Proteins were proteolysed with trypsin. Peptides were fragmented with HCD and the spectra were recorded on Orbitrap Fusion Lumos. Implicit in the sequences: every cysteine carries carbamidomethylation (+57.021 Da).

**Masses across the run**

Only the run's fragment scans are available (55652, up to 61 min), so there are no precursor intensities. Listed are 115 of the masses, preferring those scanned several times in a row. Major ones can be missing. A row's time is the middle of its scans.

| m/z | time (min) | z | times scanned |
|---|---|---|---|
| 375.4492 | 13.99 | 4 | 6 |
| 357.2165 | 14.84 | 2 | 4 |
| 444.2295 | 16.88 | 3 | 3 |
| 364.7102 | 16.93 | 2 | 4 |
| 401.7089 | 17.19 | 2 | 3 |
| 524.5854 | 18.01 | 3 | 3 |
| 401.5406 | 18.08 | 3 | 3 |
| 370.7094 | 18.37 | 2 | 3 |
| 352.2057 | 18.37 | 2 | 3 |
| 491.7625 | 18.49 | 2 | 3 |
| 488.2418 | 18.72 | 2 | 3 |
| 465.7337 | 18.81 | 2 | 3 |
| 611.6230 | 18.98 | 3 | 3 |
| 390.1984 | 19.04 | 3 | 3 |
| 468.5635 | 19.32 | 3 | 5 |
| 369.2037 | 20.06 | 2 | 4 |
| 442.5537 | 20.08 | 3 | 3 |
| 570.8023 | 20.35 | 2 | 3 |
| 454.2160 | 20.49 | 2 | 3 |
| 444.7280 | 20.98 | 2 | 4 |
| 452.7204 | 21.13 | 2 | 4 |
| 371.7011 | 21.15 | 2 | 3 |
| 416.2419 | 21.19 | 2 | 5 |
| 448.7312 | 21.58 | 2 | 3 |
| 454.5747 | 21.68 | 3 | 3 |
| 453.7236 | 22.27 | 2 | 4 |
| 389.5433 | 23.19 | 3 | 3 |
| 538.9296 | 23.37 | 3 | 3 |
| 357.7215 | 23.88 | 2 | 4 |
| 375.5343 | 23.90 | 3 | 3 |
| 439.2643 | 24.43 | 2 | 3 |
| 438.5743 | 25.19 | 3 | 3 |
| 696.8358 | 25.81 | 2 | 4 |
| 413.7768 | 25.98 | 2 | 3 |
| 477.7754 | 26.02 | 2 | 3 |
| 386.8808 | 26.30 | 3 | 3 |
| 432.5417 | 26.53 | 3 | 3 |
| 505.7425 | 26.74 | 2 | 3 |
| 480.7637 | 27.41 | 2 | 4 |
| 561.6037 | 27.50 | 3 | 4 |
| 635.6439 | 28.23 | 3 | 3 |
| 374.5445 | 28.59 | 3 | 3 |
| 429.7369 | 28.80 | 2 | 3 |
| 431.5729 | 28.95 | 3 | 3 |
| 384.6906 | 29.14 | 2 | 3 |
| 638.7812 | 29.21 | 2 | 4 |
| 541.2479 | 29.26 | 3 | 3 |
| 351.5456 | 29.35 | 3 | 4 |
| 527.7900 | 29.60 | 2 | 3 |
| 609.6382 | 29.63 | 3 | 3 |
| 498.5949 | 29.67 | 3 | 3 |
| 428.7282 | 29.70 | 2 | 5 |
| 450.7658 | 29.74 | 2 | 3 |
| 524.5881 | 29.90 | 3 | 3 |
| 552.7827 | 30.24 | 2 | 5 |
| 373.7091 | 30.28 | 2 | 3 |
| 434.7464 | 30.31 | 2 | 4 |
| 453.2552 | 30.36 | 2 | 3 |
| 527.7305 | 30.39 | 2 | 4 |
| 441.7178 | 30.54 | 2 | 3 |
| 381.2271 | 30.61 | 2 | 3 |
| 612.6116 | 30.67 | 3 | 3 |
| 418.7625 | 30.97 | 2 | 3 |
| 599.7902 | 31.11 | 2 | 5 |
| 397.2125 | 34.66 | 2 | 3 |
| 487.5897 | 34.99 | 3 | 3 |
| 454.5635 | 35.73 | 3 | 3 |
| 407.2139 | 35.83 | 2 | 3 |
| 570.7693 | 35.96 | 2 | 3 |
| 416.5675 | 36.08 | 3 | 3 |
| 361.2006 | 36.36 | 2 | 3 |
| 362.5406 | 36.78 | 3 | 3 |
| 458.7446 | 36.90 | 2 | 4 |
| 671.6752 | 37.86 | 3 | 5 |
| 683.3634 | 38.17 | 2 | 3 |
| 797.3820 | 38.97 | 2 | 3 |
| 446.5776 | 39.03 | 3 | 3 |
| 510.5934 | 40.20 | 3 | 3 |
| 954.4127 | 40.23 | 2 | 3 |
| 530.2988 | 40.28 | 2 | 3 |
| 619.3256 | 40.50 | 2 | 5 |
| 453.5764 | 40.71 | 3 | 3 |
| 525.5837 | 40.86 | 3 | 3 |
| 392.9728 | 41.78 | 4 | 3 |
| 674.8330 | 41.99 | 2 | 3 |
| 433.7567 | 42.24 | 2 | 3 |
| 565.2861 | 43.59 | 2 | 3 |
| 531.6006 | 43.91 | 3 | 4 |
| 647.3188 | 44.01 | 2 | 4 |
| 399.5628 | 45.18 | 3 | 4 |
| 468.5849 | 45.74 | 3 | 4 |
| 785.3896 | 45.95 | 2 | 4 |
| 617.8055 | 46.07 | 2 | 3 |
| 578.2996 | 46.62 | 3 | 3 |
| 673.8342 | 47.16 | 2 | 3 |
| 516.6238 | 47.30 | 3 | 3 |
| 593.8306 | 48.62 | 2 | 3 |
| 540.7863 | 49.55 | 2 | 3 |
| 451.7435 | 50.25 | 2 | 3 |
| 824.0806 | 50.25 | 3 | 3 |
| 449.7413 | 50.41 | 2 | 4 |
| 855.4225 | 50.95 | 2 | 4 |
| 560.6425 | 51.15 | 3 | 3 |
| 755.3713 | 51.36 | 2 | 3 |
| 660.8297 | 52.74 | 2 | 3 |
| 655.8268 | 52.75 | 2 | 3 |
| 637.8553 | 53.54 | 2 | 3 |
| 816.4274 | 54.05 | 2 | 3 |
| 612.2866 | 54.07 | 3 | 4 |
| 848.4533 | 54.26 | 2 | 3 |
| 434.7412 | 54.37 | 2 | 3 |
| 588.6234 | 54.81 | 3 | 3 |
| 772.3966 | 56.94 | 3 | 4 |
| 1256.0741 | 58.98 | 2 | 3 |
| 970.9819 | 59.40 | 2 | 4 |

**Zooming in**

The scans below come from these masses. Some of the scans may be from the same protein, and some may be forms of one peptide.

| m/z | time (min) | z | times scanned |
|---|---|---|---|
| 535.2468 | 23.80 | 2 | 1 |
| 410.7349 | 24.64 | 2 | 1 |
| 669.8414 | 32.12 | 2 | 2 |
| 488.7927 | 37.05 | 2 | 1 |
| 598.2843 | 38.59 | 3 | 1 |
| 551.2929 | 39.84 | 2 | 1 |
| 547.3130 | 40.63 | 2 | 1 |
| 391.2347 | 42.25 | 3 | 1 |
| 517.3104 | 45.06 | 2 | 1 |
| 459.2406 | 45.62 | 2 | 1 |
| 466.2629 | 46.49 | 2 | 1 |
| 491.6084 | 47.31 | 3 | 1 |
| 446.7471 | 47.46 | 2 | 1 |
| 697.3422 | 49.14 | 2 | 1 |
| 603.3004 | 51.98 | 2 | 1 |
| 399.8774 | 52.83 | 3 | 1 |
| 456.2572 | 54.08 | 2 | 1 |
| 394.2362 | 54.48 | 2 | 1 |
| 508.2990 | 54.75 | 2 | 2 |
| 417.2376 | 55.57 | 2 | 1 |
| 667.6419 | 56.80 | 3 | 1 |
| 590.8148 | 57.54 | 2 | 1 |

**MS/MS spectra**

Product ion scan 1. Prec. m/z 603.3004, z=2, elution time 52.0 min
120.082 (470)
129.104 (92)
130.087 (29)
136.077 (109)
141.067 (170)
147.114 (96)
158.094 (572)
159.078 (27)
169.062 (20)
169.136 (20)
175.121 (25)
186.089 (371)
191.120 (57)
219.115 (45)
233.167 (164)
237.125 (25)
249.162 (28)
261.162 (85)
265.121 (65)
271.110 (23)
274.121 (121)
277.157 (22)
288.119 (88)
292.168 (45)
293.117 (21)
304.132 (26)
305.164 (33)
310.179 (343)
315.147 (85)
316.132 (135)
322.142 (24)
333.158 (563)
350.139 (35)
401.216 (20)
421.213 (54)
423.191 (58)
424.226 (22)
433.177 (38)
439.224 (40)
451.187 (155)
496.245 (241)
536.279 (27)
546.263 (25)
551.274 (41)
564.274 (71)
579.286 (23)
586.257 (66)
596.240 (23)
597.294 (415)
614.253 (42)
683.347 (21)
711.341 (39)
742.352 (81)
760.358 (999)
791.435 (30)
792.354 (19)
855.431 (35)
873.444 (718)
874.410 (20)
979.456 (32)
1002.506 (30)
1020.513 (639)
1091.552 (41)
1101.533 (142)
Fragment ions: 120.082 is imm F | 129.104 is y1-H2O | 130.087 is y1-NH3 | 136.077 is imm Y | 141.067 is internal TG-H2O | 147.114 is y1 | 158.094 is a2 | 159.078 is internal TG | 169.062 is b2-NH3 | 186.089 is b2 | 191.120 is internal AF-CO | 219.115 is internal AF | 233.167 is internal FI-CO | 237.125 is internal YT-CO | 249.162 is internal IY-CO | 261.162 is internal FI | 265.121 is internal YT | 277.157 is internal IY | 292.168 is y2-H2O | 293.117 is internal EY | 304.132 is internal YTG-H2O | 305.164 is a3 | 310.179 is y2 | 315.147 is b3-H2O | 316.132 is b3-NH3 | 322.142 is internal YTG | 333.158 is b3 | 350.139 is internal GEY | 421.213 is y3-H2O | 424.226 is internal FIY | 439.224 is y3 | 451.187 is internal YTGE | 496.245 is y4 | 579.286 is y5-H2O | 597.294 is y5 | 742.352 is y6-H2O | 760.358 is y6 | 855.431 is y7-H2O | 873.444 is y7 | 1002.506 is y8-H2O | 1020.513 is y8 | 1091.552 is y9
Call: NAFIYTGEYK, 0.99

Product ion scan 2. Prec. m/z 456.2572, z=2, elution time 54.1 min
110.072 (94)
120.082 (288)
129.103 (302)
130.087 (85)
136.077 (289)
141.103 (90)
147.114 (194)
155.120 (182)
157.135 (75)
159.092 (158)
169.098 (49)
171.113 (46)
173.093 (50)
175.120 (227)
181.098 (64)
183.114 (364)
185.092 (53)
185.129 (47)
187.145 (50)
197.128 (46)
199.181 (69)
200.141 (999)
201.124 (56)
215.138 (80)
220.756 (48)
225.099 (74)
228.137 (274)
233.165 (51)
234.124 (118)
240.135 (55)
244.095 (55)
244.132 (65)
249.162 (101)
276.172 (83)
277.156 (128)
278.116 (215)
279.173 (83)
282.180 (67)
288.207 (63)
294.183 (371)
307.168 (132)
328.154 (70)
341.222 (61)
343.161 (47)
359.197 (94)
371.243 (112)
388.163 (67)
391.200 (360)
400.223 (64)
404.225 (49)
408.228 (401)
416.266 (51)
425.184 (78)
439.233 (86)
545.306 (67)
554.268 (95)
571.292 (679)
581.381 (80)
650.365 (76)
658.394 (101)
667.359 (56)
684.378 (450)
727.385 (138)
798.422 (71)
Fragment ions: 120.082 is imm F | 129.103 is y1-H2O | 130.087 is y1-NH3 | 136.077 is imm Y | 147.114 is y1 | 200.141 is a2 | 228.137 is b2 | 276.172 is y2-H2O | 277.156 is y2-NH3 | 278.116 is internal YN | 294.183 is y2 | 341.222 is b3 | 391.200 is y3-NH3 | 408.228 is y3 | 425.184 is internal YNF | 554.268 is y4-NH3 | 571.292 is y4 | 684.378 is y5
Call: NLIYNFK, 0.95

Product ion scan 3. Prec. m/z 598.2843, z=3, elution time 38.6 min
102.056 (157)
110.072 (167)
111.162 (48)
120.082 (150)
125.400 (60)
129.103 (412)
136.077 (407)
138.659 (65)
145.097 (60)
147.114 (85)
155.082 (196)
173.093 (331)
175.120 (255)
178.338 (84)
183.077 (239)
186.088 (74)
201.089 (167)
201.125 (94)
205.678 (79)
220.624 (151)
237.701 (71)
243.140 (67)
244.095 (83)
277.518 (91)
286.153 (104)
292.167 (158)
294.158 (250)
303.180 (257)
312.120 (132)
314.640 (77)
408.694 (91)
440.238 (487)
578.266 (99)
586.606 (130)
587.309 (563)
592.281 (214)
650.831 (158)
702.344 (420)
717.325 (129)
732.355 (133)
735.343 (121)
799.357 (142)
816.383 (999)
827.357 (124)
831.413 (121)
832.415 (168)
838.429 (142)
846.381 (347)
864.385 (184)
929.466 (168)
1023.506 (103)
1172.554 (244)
Fragment ions: 102.056 is a1 | 110.072 is imm H | 120.082 is imm F | 136.077 is imm Y | 173.093 is a2 | 175.120 is y1 | 183.077 is b2-H2O | 201.089 is b2 | 220.624 is y3²⁺ | 244.095 is internal NE | 286.153 is y2-NH3 | 292.167 is internal YK | 294.158 is y4²⁺ | 303.180 is y2 | 312.120 is b3-H2O | 408.694 is y6²⁺ | 440.238 is y3 | 578.266 is y9-NH3²⁺ | 587.309 is y4 | 592.281 is parent-H2O³⁺ | 650.831 is y10²⁺ | 702.344 is y5 | 717.325 is b6-H2O | 732.355 is y11²⁺ | 735.343 is b6 | 799.357 is y6-NH3 | 816.383 is y6 | 864.385 is b7 | 929.466 is y7 | 1172.554 is y9
Call: EAEYKNEINDFHQR, 0.99

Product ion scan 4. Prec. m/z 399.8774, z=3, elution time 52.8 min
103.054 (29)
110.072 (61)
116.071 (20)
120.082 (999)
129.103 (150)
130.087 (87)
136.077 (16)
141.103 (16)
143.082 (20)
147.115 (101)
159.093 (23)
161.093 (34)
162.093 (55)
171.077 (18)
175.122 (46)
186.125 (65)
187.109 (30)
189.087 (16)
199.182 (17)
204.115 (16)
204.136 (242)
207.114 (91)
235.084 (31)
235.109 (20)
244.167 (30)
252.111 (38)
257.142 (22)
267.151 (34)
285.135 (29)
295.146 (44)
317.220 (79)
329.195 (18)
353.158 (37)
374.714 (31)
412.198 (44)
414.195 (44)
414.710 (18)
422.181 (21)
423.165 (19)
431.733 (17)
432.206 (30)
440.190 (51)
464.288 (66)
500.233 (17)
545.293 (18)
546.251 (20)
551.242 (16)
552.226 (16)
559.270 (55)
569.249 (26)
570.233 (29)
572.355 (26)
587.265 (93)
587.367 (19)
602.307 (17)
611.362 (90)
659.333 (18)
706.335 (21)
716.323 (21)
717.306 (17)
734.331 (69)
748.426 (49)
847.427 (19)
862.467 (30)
Fragment ions: 110.072 is imm H | 120.082 is imm F | 129.103 is y1-H2O | 130.087 is y1-NH3 | 147.115 is y1 | 161.093 is internal ST-CO | 171.077 is internal ST-H2O | 186.125 is y2-H2O | 187.109 is y2-NH3 | 189.087 is internal ST | 204.136 is y2 | 207.114 is a2 | 235.109 is b2 | 252.111 is internal NH | 267.151 is internal FF-CO | 285.135 is b5-H2O²⁺ | 295.146 is internal FF | 317.220 is y3 | 353.158 is internal TNH | 374.714 is y6²⁺ | 431.733 is y7²⁺ | 432.206 is b7-H2O²⁺ | 440.190 is internal STNH | 464.288 is y4 | 500.233 is internal TNHF | 545.293 is internal HFFL | 546.251 is internal NHFF | 559.270 is a5 | 569.249 is b5-H2O | 570.233 is b5-NH3 | 587.265 is b5 | 611.362 is y5 | 706.335 is a6 | 716.323 is b6-H2O | 717.306 is b6-NH3 | 734.331 is b6 | 748.426 is y6 | 862.467 is y7
Call: FSTNHFFLGK, 0.99

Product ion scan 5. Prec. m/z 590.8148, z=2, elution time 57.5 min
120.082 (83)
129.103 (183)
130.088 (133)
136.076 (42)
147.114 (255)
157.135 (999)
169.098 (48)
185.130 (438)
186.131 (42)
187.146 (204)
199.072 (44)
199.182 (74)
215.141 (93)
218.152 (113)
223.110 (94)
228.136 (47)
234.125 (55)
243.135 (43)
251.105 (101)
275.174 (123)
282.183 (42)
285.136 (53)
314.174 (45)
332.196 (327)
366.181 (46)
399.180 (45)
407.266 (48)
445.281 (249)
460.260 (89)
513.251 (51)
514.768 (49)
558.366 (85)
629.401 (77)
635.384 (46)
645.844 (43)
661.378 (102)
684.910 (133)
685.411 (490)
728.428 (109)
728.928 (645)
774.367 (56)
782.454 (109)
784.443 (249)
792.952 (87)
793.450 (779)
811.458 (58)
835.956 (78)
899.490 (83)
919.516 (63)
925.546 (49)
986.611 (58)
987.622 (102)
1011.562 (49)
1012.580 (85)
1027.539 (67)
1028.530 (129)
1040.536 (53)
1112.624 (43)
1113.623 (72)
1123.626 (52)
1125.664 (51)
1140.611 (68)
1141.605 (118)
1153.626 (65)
Fragment ions: 120.082 is imm F | 129.103 is y1-H2O | 130.088 is y1-NH3 | 147.114 is y1 | 234.125 is a2 | 399.180 is b3 | 407.266 is y3 | 460.260 is y7²⁺ | 635.384 is y5 | 774.367 is b6 | 782.454 is y6 | 919.516 is y7
Call: NFHFIDFLK, 0.90

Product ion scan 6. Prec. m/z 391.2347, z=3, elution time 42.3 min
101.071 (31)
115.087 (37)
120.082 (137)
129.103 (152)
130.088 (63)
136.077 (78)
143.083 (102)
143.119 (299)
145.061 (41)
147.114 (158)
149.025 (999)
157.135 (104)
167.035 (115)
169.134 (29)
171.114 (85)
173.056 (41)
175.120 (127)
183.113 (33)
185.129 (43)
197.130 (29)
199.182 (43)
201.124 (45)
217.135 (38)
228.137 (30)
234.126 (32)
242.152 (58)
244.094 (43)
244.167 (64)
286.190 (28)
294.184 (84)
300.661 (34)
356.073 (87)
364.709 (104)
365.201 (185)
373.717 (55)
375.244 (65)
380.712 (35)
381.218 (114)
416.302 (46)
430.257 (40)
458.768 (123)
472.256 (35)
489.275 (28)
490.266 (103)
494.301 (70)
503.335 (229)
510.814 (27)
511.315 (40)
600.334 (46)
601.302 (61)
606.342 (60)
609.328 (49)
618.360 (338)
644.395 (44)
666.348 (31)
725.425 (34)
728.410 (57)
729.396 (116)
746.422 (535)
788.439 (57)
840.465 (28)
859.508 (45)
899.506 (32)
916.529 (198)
Fragment ions: 101.071 is imm Q | 115.087 is a2 | 129.103 is y1-H2O | 130.088 is y1-NH3 | 143.083 is b2 | 143.119 is internal LG-CO | 147.114 is y1 | 157.135 is internal AL-CO | 171.114 is internal LG | 183.113 is internal SL-H2O | 185.129 is internal AL | 201.124 is internal SL | 242.152 is internal IQ | 244.094 is internal QD | 286.190 is y2-NH3 | 364.709 is y6-H2O²⁺ | 365.201 is y6-NH3²⁺ | 373.717 is y6²⁺ | 416.302 is y3 | 430.257 is y7²⁺ | 458.768 is y8²⁺ | 472.256 is internal DSLR | 503.335 is y4 | 618.360 is y5 | 728.410 is y6-H2O | 729.396 is y6-NH3 | 746.422 is y6 | 859.508 is y7 | 899.506 is y8-NH3 | 916.529 is y8
Call: AALGIQDSLRK, 0.99

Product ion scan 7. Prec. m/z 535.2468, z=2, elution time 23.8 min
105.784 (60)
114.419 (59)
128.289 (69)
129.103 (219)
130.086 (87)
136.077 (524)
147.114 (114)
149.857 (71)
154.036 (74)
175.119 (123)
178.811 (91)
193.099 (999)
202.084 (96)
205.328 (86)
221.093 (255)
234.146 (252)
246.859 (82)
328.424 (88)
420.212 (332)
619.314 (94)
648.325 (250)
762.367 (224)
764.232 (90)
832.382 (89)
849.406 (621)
Fragment ions: 129.103 is y1-H2O | 130.086 is y1-NH3 | 136.077 is imm Y | 147.114 is y1 | 193.099 is a2 | 202.084 is internal SN | 221.093 is b2 | 234.146 is y2 | 420.212 is y4 | 648.325 is y6 | 762.367 is y7 | 832.382 is y8-NH3 | 849.406 is y8
Call: GYSNLDGESK, 0.99

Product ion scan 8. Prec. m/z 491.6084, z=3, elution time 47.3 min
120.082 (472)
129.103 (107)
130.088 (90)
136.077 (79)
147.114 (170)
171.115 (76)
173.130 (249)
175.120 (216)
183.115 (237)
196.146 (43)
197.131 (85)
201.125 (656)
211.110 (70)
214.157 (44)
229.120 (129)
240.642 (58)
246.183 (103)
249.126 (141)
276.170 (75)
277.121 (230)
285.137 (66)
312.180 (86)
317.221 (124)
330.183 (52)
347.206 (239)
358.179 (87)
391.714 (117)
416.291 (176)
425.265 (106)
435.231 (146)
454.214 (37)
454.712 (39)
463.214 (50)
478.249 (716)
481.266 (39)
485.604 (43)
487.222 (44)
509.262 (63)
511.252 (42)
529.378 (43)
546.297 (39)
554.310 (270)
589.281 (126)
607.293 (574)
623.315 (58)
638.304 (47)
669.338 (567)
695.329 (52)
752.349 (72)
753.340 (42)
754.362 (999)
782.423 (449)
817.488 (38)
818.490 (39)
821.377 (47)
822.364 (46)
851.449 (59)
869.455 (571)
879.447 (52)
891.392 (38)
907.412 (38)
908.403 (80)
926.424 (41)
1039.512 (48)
Fragment ions: 120.082 is imm F | 129.103 is y1-H2O | 130.088 is y1-NH3 | 147.114 is y1 | 214.157 is a2 | 246.183 is y2 | 317.221 is y3 | 416.291 is y4 | 463.214 is b9-H2O²⁺ | 529.378 is y5 | 638.304 is b5-NH3 | 752.349 is b7-NH3 | 817.488 is y9 | 818.490 is y9+i
Call: QIFHEGGSSIVAVK as its M+1 isotope, 0.90

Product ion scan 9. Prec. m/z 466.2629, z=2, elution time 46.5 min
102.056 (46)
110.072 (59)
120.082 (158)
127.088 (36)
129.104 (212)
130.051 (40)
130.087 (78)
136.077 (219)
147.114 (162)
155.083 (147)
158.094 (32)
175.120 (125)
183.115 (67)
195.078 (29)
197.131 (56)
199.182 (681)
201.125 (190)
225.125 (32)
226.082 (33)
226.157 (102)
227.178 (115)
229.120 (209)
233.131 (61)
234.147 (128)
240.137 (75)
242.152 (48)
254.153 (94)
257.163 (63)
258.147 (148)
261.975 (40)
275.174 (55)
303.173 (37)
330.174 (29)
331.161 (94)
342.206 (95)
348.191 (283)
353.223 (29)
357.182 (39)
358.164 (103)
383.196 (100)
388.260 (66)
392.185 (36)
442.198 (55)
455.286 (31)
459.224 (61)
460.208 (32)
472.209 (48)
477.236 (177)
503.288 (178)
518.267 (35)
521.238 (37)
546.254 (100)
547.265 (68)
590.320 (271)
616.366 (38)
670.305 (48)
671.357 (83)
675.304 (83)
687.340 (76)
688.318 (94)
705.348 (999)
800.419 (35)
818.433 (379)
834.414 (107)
Fragment ions: 102.056 is imm E | 129.104 is y1-H2O | 130.087 is y1-NH3 | 147.114 is y1 | 199.182 is a2 | 201.125 is internal LD-CO | 227.178 is b2 | 229.120 is internal LD | 234.147 is y2 | 331.161 is y3-NH3 | 342.206 is b3 | 348.191 is y3 | 357.182 is internal LEN | 358.164 is internal DLE | 459.224 is y4-H2O | 460.208 is y4-NH3 | 472.209 is internal DLEN | 477.236 is y4 | 590.320 is y5 | 687.340 is y6-H2O | 688.318 is y6-NH3 | 705.348 is y6 | 800.419 is y7-H2O | 818.433 is y7
Call: LLDLENSK, 0.99

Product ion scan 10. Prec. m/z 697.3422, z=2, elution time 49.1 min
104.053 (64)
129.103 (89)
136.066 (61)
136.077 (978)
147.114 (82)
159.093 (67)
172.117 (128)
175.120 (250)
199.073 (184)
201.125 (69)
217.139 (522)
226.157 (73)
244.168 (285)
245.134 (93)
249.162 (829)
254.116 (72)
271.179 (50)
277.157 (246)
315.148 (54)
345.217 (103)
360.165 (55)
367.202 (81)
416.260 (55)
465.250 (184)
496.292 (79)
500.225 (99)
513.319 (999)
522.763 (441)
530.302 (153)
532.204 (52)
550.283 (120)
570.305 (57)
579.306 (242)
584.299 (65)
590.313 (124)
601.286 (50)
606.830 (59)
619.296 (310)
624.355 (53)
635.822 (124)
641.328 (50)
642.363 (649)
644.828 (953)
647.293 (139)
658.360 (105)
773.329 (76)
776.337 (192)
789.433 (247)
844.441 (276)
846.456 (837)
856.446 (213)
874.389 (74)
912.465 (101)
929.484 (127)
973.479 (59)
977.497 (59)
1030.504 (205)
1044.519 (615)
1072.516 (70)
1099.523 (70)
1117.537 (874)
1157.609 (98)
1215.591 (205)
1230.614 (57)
Fragment ions: 129.103 is y1-H2O | 136.077 is imm Y | 147.114 is y1 | 159.093 is imm W | 226.157 is y2-H2O | 244.168 is y2 | 249.162 is a2 | 277.157 is b2 | 345.217 is y3 | 416.260 is y4 | 530.302 is y5 | 641.328 is y6-NH3 | 658.360 is y6 | 844.441 is y7 | 973.479 is y8 | 1030.504 is y9 | 1099.523 is y10-H2O | 1117.537 is y10 | 1230.614 is y11
Call: YLSGEWQNATPK, 0.90

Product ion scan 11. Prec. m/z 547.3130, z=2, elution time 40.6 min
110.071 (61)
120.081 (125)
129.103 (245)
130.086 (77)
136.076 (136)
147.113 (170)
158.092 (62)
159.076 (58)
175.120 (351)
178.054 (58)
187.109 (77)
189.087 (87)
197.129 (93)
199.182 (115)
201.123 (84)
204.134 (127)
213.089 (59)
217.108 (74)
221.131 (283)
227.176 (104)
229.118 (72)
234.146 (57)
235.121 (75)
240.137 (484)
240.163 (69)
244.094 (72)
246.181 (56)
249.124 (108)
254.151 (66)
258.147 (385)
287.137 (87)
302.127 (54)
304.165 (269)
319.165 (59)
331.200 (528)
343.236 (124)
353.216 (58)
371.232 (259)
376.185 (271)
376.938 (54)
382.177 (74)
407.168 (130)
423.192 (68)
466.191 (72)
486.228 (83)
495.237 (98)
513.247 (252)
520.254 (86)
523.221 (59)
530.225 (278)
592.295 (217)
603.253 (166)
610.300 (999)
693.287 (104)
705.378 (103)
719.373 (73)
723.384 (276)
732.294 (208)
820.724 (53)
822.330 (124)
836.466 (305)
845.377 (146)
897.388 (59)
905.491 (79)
Fragment ions: 110.071 is imm H | 129.103 is y1-H2O | 130.086 is y1-NH3 | 147.113 is y1 | 187.109 is y2-NH3 | 204.134 is y2 | 240.137 is b3-H2O | 258.147 is b3 | 319.165 is y3 | 343.236 is a4 | 353.216 is b4-H2O | 371.232 is b4 | 376.185 is y4 | 407.168 is internal PHGN(deam) | 513.247 is y5 | 610.300 is y6 | 723.384 is y7 | 836.466 is y8
Call: GSILLPHGN(deam)GK, 0.85 or none of these, 0.15

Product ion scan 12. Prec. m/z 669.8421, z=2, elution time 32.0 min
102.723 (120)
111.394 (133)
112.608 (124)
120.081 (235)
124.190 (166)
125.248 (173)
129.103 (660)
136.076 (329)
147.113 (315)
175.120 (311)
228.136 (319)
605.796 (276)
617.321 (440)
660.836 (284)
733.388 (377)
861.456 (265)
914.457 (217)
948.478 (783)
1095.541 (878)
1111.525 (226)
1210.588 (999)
Fragment ions: 120.081 is imm F | 175.120 is y1 | 605.796 is y11²⁺ | 660.836 is parent-H2O²⁺ | 733.388 is y7 | 861.456 is y8 | 948.478 is y9 | 1095.541 is y10 | 1210.588 is y11
Call: KDFSQSQ(deam)LGTAR, 0.90

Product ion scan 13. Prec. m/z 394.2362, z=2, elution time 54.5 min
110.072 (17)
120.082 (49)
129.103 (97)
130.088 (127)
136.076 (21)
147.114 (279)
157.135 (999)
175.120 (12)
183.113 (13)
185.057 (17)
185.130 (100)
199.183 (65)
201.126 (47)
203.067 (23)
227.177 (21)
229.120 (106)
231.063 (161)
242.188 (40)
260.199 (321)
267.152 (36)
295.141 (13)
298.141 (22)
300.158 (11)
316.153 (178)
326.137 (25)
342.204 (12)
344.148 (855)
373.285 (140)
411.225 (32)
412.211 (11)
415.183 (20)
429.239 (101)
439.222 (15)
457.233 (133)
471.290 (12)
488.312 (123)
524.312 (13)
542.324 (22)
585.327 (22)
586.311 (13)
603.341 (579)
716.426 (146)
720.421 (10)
Fragment ions: 129.103 is y1-H2O | 130.088 is y1-NH3 | 147.114 is y1 | 157.135 is a2 | 185.130 is b2 | 199.183 is internal LI-CO | 201.126 is internal LD-CO | 203.067 is internal DD-CO | 227.177 is internal LI | 229.120 is internal LD | 231.063 is internal DD | 242.188 is y2-H2O | 260.199 is y2 | 300.158 is b3 | 342.204 is internal DLI | 344.148 is internal LDD | 373.285 is y3 | 415.183 is b4 | 457.233 is internal LDDL | 471.290 is y4-NH3 | 488.312 is y4 | 585.327 is y5-H2O | 586.311 is y5-NH3 | 603.341 is y5 | 716.426 is y6
Call: ALDDLIK, 0.99

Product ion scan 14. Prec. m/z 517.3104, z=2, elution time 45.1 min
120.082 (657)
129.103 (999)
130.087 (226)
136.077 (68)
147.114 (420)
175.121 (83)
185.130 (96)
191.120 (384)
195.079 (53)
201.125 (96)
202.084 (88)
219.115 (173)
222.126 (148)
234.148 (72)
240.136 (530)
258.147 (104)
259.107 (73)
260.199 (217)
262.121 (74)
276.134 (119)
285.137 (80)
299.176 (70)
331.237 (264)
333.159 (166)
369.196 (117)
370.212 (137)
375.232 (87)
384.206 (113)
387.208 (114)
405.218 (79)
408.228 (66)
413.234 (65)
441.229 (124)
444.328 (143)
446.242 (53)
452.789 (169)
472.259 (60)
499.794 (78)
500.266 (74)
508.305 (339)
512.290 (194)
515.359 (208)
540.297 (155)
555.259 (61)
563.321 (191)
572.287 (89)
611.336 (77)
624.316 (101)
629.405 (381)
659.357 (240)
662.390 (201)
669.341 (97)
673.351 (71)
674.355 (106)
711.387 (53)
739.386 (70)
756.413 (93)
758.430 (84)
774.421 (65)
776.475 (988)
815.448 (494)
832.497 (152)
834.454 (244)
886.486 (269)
Fragment ions: 120.082 is imm F | 129.103 is y1-H2O | 130.087 is y1-NH3 | 147.114 is y1 | 185.130 is internal AL | 240.136 is b2-H2O | 258.147 is b2 | 260.199 is y2 | 262.121 is internal FN | 299.176 is internal NAL | 331.237 is y3 | 333.159 is internal FNA | 370.212 is internal NALA | 387.208 is b3-H2O | 405.218 is b3 | 446.242 is internal FNAL | 452.789 is y8²⁺ | 508.305 is parent-H2O²⁺ | 515.359 is y5 | 572.287 is b5-H2O | 629.405 is y6 | 756.413 is b7-H2O | 774.421 is b7 | 776.475 is y7
Call: EKFNALALK, 0.99

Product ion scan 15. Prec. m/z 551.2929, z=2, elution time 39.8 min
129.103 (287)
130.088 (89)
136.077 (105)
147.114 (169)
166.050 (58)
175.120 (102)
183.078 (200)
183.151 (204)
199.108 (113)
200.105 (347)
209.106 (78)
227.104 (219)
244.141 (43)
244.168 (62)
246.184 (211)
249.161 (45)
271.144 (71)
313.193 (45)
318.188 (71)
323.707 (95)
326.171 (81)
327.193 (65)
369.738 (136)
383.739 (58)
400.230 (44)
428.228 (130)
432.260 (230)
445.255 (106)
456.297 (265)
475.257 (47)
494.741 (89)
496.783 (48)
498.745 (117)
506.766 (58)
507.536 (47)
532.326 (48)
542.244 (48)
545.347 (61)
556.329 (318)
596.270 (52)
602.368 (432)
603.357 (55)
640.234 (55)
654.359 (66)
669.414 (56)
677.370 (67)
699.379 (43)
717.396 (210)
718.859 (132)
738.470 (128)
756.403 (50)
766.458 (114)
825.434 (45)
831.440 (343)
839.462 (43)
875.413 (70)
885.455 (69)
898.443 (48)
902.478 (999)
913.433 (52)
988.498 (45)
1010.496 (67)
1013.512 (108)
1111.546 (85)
Fragment ions: 175.120 is y1 | 183.078 is b2-NH3 | 200.105 is b2 | 271.144 is b3 | 432.260 is y4 | 506.766 is y10-H2O²⁺ | 545.347 is y5 | 602.368 is y6 | 699.379 is y7-H2O | 717.396 is y7 | 831.440 is y8 | 885.455 is y9-NH3 | 902.478 is y9 | 1013.512 is y10-NH3
Call: AQANDGLGSLR, 0.99
Likely co-fragmented peptide: RSPSKPLPEVTDEYKNDVK/4 at m/z 551.29, with 147.114 is y1 | 244.141 is b2 | 246.184 is y2 | 428.228 is b4 | 475.257 is y4 | 556.329 is b5 | 603.357 is y5 | 1010.496 is y8

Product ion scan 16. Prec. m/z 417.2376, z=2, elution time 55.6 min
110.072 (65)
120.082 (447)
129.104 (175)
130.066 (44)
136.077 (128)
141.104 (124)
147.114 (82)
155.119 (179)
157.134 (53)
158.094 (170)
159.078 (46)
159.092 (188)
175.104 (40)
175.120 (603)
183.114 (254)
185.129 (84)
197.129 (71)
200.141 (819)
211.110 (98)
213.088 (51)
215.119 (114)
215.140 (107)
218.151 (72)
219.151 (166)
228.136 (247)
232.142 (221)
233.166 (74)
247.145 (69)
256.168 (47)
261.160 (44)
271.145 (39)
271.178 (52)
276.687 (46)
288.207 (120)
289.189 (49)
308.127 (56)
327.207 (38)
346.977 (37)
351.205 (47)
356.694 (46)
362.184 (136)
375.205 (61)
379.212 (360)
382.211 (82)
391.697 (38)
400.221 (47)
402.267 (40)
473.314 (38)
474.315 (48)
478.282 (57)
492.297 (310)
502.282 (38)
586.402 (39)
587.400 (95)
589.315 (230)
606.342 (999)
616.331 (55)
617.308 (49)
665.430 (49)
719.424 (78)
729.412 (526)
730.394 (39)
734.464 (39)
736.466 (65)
Fragment ions: 120.082 is imm F | 158.094 is y1-NH3 | 175.120 is y1 | 200.141 is a2 | 211.110 is b2-NH3 | 215.119 is y2-NH3 | 228.136 is b2 | 232.142 is y2 | 233.166 is internal LF-CO | 261.160 is internal LF | 362.184 is y3-NH3 | 375.205 is internal NLF | 379.212 is y3 | 492.297 is y4 | 589.315 is y5-NH3 | 606.342 is y5 | 719.424 is y6
Call: NLNLFGR, 0.99

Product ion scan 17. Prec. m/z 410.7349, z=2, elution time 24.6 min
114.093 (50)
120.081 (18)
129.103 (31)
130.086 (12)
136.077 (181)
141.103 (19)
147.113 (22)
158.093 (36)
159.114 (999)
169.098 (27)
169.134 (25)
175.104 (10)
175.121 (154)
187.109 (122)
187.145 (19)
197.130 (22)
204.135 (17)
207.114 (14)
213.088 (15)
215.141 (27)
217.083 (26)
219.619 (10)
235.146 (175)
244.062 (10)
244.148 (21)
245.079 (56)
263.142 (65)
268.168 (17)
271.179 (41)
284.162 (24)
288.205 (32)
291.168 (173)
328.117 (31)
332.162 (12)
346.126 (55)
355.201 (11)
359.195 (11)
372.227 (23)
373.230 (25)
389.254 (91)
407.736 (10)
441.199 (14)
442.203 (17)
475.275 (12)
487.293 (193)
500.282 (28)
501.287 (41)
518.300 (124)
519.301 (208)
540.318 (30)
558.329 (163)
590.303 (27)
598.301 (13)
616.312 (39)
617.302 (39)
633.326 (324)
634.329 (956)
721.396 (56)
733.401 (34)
Fragment ions: 129.103 is y1-H2O | 130.086 is y1-NH3 | 136.077 is imm Y | 147.113 is y1 | 187.109 is y2-NH3 | 204.135 is y2 | 235.146 is a2 | 244.148 is y5²⁺ | 263.142 is b2 | 268.168 is internal APV | 284.162 is internal PVS | 291.168 is y3 | 332.162 is internal YAP | 355.201 is internal APVS | 372.227 is y4-H2O | 487.293 is y5 | 540.318 is y6-H2O | 558.329 is y6 | 721.396 is y7
Call: VYAPVSGK, 0.99

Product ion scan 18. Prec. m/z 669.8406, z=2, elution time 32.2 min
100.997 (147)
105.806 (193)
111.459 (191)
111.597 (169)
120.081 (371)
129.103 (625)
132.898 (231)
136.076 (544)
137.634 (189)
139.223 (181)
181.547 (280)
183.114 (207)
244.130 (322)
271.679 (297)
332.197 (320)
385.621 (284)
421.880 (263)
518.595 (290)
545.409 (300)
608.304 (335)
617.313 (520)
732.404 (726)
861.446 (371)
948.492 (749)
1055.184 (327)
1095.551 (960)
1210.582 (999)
Same precursor as scan 12 and at about the same time. A modification may sit on another residue here, which would move the fragments between the two sites. Shared peaks include that scan's y8, y9, y10 and y11.
Fragment ions: 120.081 is imm F | 244.130 is b2 | 732.404 is y7 | 861.446 is y8 | 948.492 is y9 | 1095.551 is y10 | 1210.582 is y11
Call: KDFSQ(deam)SQLGTAR, 0.90

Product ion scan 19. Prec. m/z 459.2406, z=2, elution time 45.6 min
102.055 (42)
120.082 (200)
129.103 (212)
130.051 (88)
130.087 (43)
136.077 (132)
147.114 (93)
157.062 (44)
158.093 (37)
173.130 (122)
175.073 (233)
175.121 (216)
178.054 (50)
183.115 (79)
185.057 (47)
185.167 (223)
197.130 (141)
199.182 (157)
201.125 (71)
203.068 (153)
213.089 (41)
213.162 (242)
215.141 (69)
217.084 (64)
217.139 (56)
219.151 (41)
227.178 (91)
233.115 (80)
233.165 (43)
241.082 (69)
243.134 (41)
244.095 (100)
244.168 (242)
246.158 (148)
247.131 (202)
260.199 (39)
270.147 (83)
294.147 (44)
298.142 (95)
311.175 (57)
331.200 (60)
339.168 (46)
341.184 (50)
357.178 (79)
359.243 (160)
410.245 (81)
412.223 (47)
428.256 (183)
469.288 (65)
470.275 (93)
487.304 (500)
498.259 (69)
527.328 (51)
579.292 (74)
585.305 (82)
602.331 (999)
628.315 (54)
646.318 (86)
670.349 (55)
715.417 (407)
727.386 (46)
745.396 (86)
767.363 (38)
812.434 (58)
Fragment ions: 158.093 is y1-NH3 | 173.130 is internal SL-CO | 175.073 is a2 | 175.121 is y1 | 183.115 is internal SL-H2O | 185.057 is b2-H2O | 201.125 is internal SL | 203.068 is b2 | 244.095 is internal DQ | 246.158 is y2 | 298.142 is b3-H2O | 357.178 is internal LDQ | 359.243 is y3 | 470.275 is y4-NH3 | 487.304 is y4 | 585.305 is y5-NH3 | 602.331 is y5 | 715.417 is y6
Call: DSLDQLAR, 0.99

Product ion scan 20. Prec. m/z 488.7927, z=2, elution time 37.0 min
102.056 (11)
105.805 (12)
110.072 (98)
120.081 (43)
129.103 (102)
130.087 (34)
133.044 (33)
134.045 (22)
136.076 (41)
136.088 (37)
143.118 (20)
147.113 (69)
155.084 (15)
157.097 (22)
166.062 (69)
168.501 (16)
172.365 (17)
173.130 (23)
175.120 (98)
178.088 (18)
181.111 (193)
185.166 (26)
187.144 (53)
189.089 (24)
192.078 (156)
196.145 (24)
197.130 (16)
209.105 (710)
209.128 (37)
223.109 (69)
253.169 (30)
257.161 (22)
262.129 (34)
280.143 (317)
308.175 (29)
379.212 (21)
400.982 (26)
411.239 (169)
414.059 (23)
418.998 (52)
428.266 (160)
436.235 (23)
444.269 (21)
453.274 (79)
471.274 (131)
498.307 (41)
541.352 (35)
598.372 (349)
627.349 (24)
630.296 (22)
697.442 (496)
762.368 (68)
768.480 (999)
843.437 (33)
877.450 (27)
Fragment ions: 110.072 is imm H | 129.103 is internal VG-CO | 155.084 is internal PG | 157.097 is internal VG | 175.120 is y1 | 181.111 is a2 | 209.105 is b2 | 257.161 is y2-NH3 | 280.143 is b3 | 308.175 is internal HAV | 379.212 is b4 | 411.239 is y4-NH3 | 428.266 is y4 | 436.235 is b5 | 453.274 is y9²⁺ | 541.352 is y5 | 598.372 is y6 | 697.442 is y7 | 768.480 is y8
Call: AHAVGIPGVR, 0.99

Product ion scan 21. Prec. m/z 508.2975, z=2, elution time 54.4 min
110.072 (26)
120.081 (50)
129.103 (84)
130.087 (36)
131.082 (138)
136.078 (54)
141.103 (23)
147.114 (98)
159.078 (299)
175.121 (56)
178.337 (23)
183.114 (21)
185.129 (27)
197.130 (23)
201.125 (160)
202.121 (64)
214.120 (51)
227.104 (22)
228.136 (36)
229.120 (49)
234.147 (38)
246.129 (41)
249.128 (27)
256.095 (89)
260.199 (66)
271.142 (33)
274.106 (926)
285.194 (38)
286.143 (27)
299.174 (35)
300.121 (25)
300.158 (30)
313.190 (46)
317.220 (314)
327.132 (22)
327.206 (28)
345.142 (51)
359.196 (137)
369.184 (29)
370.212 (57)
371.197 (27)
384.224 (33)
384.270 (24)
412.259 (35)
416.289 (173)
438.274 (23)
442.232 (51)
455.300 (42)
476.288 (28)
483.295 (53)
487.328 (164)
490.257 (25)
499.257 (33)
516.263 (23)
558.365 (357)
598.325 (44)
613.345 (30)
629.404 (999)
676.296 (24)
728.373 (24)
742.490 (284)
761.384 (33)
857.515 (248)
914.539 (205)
Fragment ions: 129.103 is y1-H2O | 130.087 is y1-NH3 | 131.082 is a2 | 147.114 is y1 | 159.078 is b2 | 185.129 is internal IA | 201.125 is internal DI-CO | 214.120 is internal AAA | 228.136 is internal AVG | 229.120 is internal DI | 256.095 is b3-H2O | 260.199 is y2 | 274.106 is b3 | 286.143 is internal GDI | 299.174 is internal AAVG | 300.158 is internal DIA | 313.190 is internal AAAV | 317.220 is y3 | 327.206 is internal IAAA | 369.184 is b4-H2O | 371.197 is internal DIAA | 416.289 is y4 | 487.328 is y5 | 558.365 is y6 | 629.404 is y7 | 742.490 is y8 | 857.515 is y9 | 914.539 is y10
Call: TGDIAAAVGLK, 0.99

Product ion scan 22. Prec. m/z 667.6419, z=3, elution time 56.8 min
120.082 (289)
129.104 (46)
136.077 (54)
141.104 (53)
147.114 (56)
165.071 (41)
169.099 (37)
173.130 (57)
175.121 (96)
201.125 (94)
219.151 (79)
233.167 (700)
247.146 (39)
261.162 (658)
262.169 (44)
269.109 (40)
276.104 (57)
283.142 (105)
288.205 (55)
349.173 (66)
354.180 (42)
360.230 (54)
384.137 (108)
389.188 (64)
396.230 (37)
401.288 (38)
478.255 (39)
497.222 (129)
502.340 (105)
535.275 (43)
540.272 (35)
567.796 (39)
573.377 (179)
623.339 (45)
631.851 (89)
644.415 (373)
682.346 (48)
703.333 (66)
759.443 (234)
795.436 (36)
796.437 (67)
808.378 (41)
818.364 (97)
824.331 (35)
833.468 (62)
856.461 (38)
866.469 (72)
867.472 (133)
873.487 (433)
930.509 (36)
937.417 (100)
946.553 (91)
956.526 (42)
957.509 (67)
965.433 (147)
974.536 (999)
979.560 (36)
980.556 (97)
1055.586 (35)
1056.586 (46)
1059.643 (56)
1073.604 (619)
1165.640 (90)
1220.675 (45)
Fragment ions: 120.082 is imm F | 129.104 is y1-H2O | 136.077 is imm Y | 147.114 is y1 | 269.109 is b2 | 384.137 is b3 | 497.222 is b4 | 540.272 is y4 | 703.333 is y5 | 808.378 is b7 | 818.364 is y6 | 937.417 is b8 | 965.433 is y7
Call: MHDIPVDEVFDYTYEK, 0.90

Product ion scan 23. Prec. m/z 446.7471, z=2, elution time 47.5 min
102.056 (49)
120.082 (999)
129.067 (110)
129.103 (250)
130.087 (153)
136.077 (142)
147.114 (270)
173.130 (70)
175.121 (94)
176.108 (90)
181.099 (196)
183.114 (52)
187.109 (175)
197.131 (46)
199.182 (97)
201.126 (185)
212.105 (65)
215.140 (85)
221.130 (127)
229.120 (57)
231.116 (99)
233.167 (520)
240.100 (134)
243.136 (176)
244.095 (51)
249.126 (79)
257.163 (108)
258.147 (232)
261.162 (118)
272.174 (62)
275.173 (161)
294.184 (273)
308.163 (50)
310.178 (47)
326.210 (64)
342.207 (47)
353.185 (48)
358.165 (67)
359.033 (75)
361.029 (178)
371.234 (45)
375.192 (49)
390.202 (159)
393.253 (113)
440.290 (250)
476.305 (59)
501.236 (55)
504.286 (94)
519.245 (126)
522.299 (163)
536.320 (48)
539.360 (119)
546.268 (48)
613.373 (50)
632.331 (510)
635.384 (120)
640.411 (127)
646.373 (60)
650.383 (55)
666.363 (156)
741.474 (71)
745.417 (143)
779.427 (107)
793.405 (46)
Fragment ions: 102.056 is imm E | 120.082 is imm F | 129.103 is y1-H2O | 130.087 is y1-NH3 | 147.114 is y1 | 233.167 is a2 | 257.163 is y2-H2O | 258.147 is y2-NH3 | 261.162 is b2 | 275.173 is y2 | 358.165 is internal LED | 390.202 is y3 | 501.236 is y4-H2O | 519.245 is y4 | 632.331 is y5 | 745.417 is y6
Call: FLLEDQK, 0.99

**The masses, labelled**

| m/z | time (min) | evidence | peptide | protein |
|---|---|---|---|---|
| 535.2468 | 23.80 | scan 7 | GYSNLDGESK | - |
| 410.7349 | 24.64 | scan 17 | VYAPVSGK | - |
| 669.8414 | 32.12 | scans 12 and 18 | KDFSQ(deam)SQLGTAR | - |
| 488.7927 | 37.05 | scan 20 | AHAVGIPGVR | - |
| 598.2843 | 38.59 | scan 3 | EAEYKNEINDFHQR | - |
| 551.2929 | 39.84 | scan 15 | AQANDGLGSLR | - |
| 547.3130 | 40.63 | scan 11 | GSILLPHGN(deam)GK | - |
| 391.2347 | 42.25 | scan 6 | AALGIQDSLRK | - |
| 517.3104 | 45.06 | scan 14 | EKFNALALK | - |
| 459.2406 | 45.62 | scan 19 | DSLDQLAR | - |
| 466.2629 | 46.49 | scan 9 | LLDLENSK | - |
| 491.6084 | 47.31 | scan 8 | QIFHEGGSSIVAVK as its M+1 isotope | - |
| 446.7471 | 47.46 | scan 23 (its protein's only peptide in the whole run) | FLLEDQK | MTMR6 (rests on one peptide) |
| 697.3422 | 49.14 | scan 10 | YLSGEWQNATPK | - |
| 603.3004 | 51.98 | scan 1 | NAFIYTGEYK | - |
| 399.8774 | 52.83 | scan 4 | FSTNHFFLGK | - |
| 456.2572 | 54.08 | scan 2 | NLIYNFK | - |
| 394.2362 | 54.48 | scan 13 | ALDDLIK | - |
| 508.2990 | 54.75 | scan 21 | TGDIAAAVGLK | - |
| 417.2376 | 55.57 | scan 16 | NLNLFGR | - |
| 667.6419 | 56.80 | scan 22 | MHDIPVDEVFDYTYEK | - |
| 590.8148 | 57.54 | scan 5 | NFHFIDFLK | - |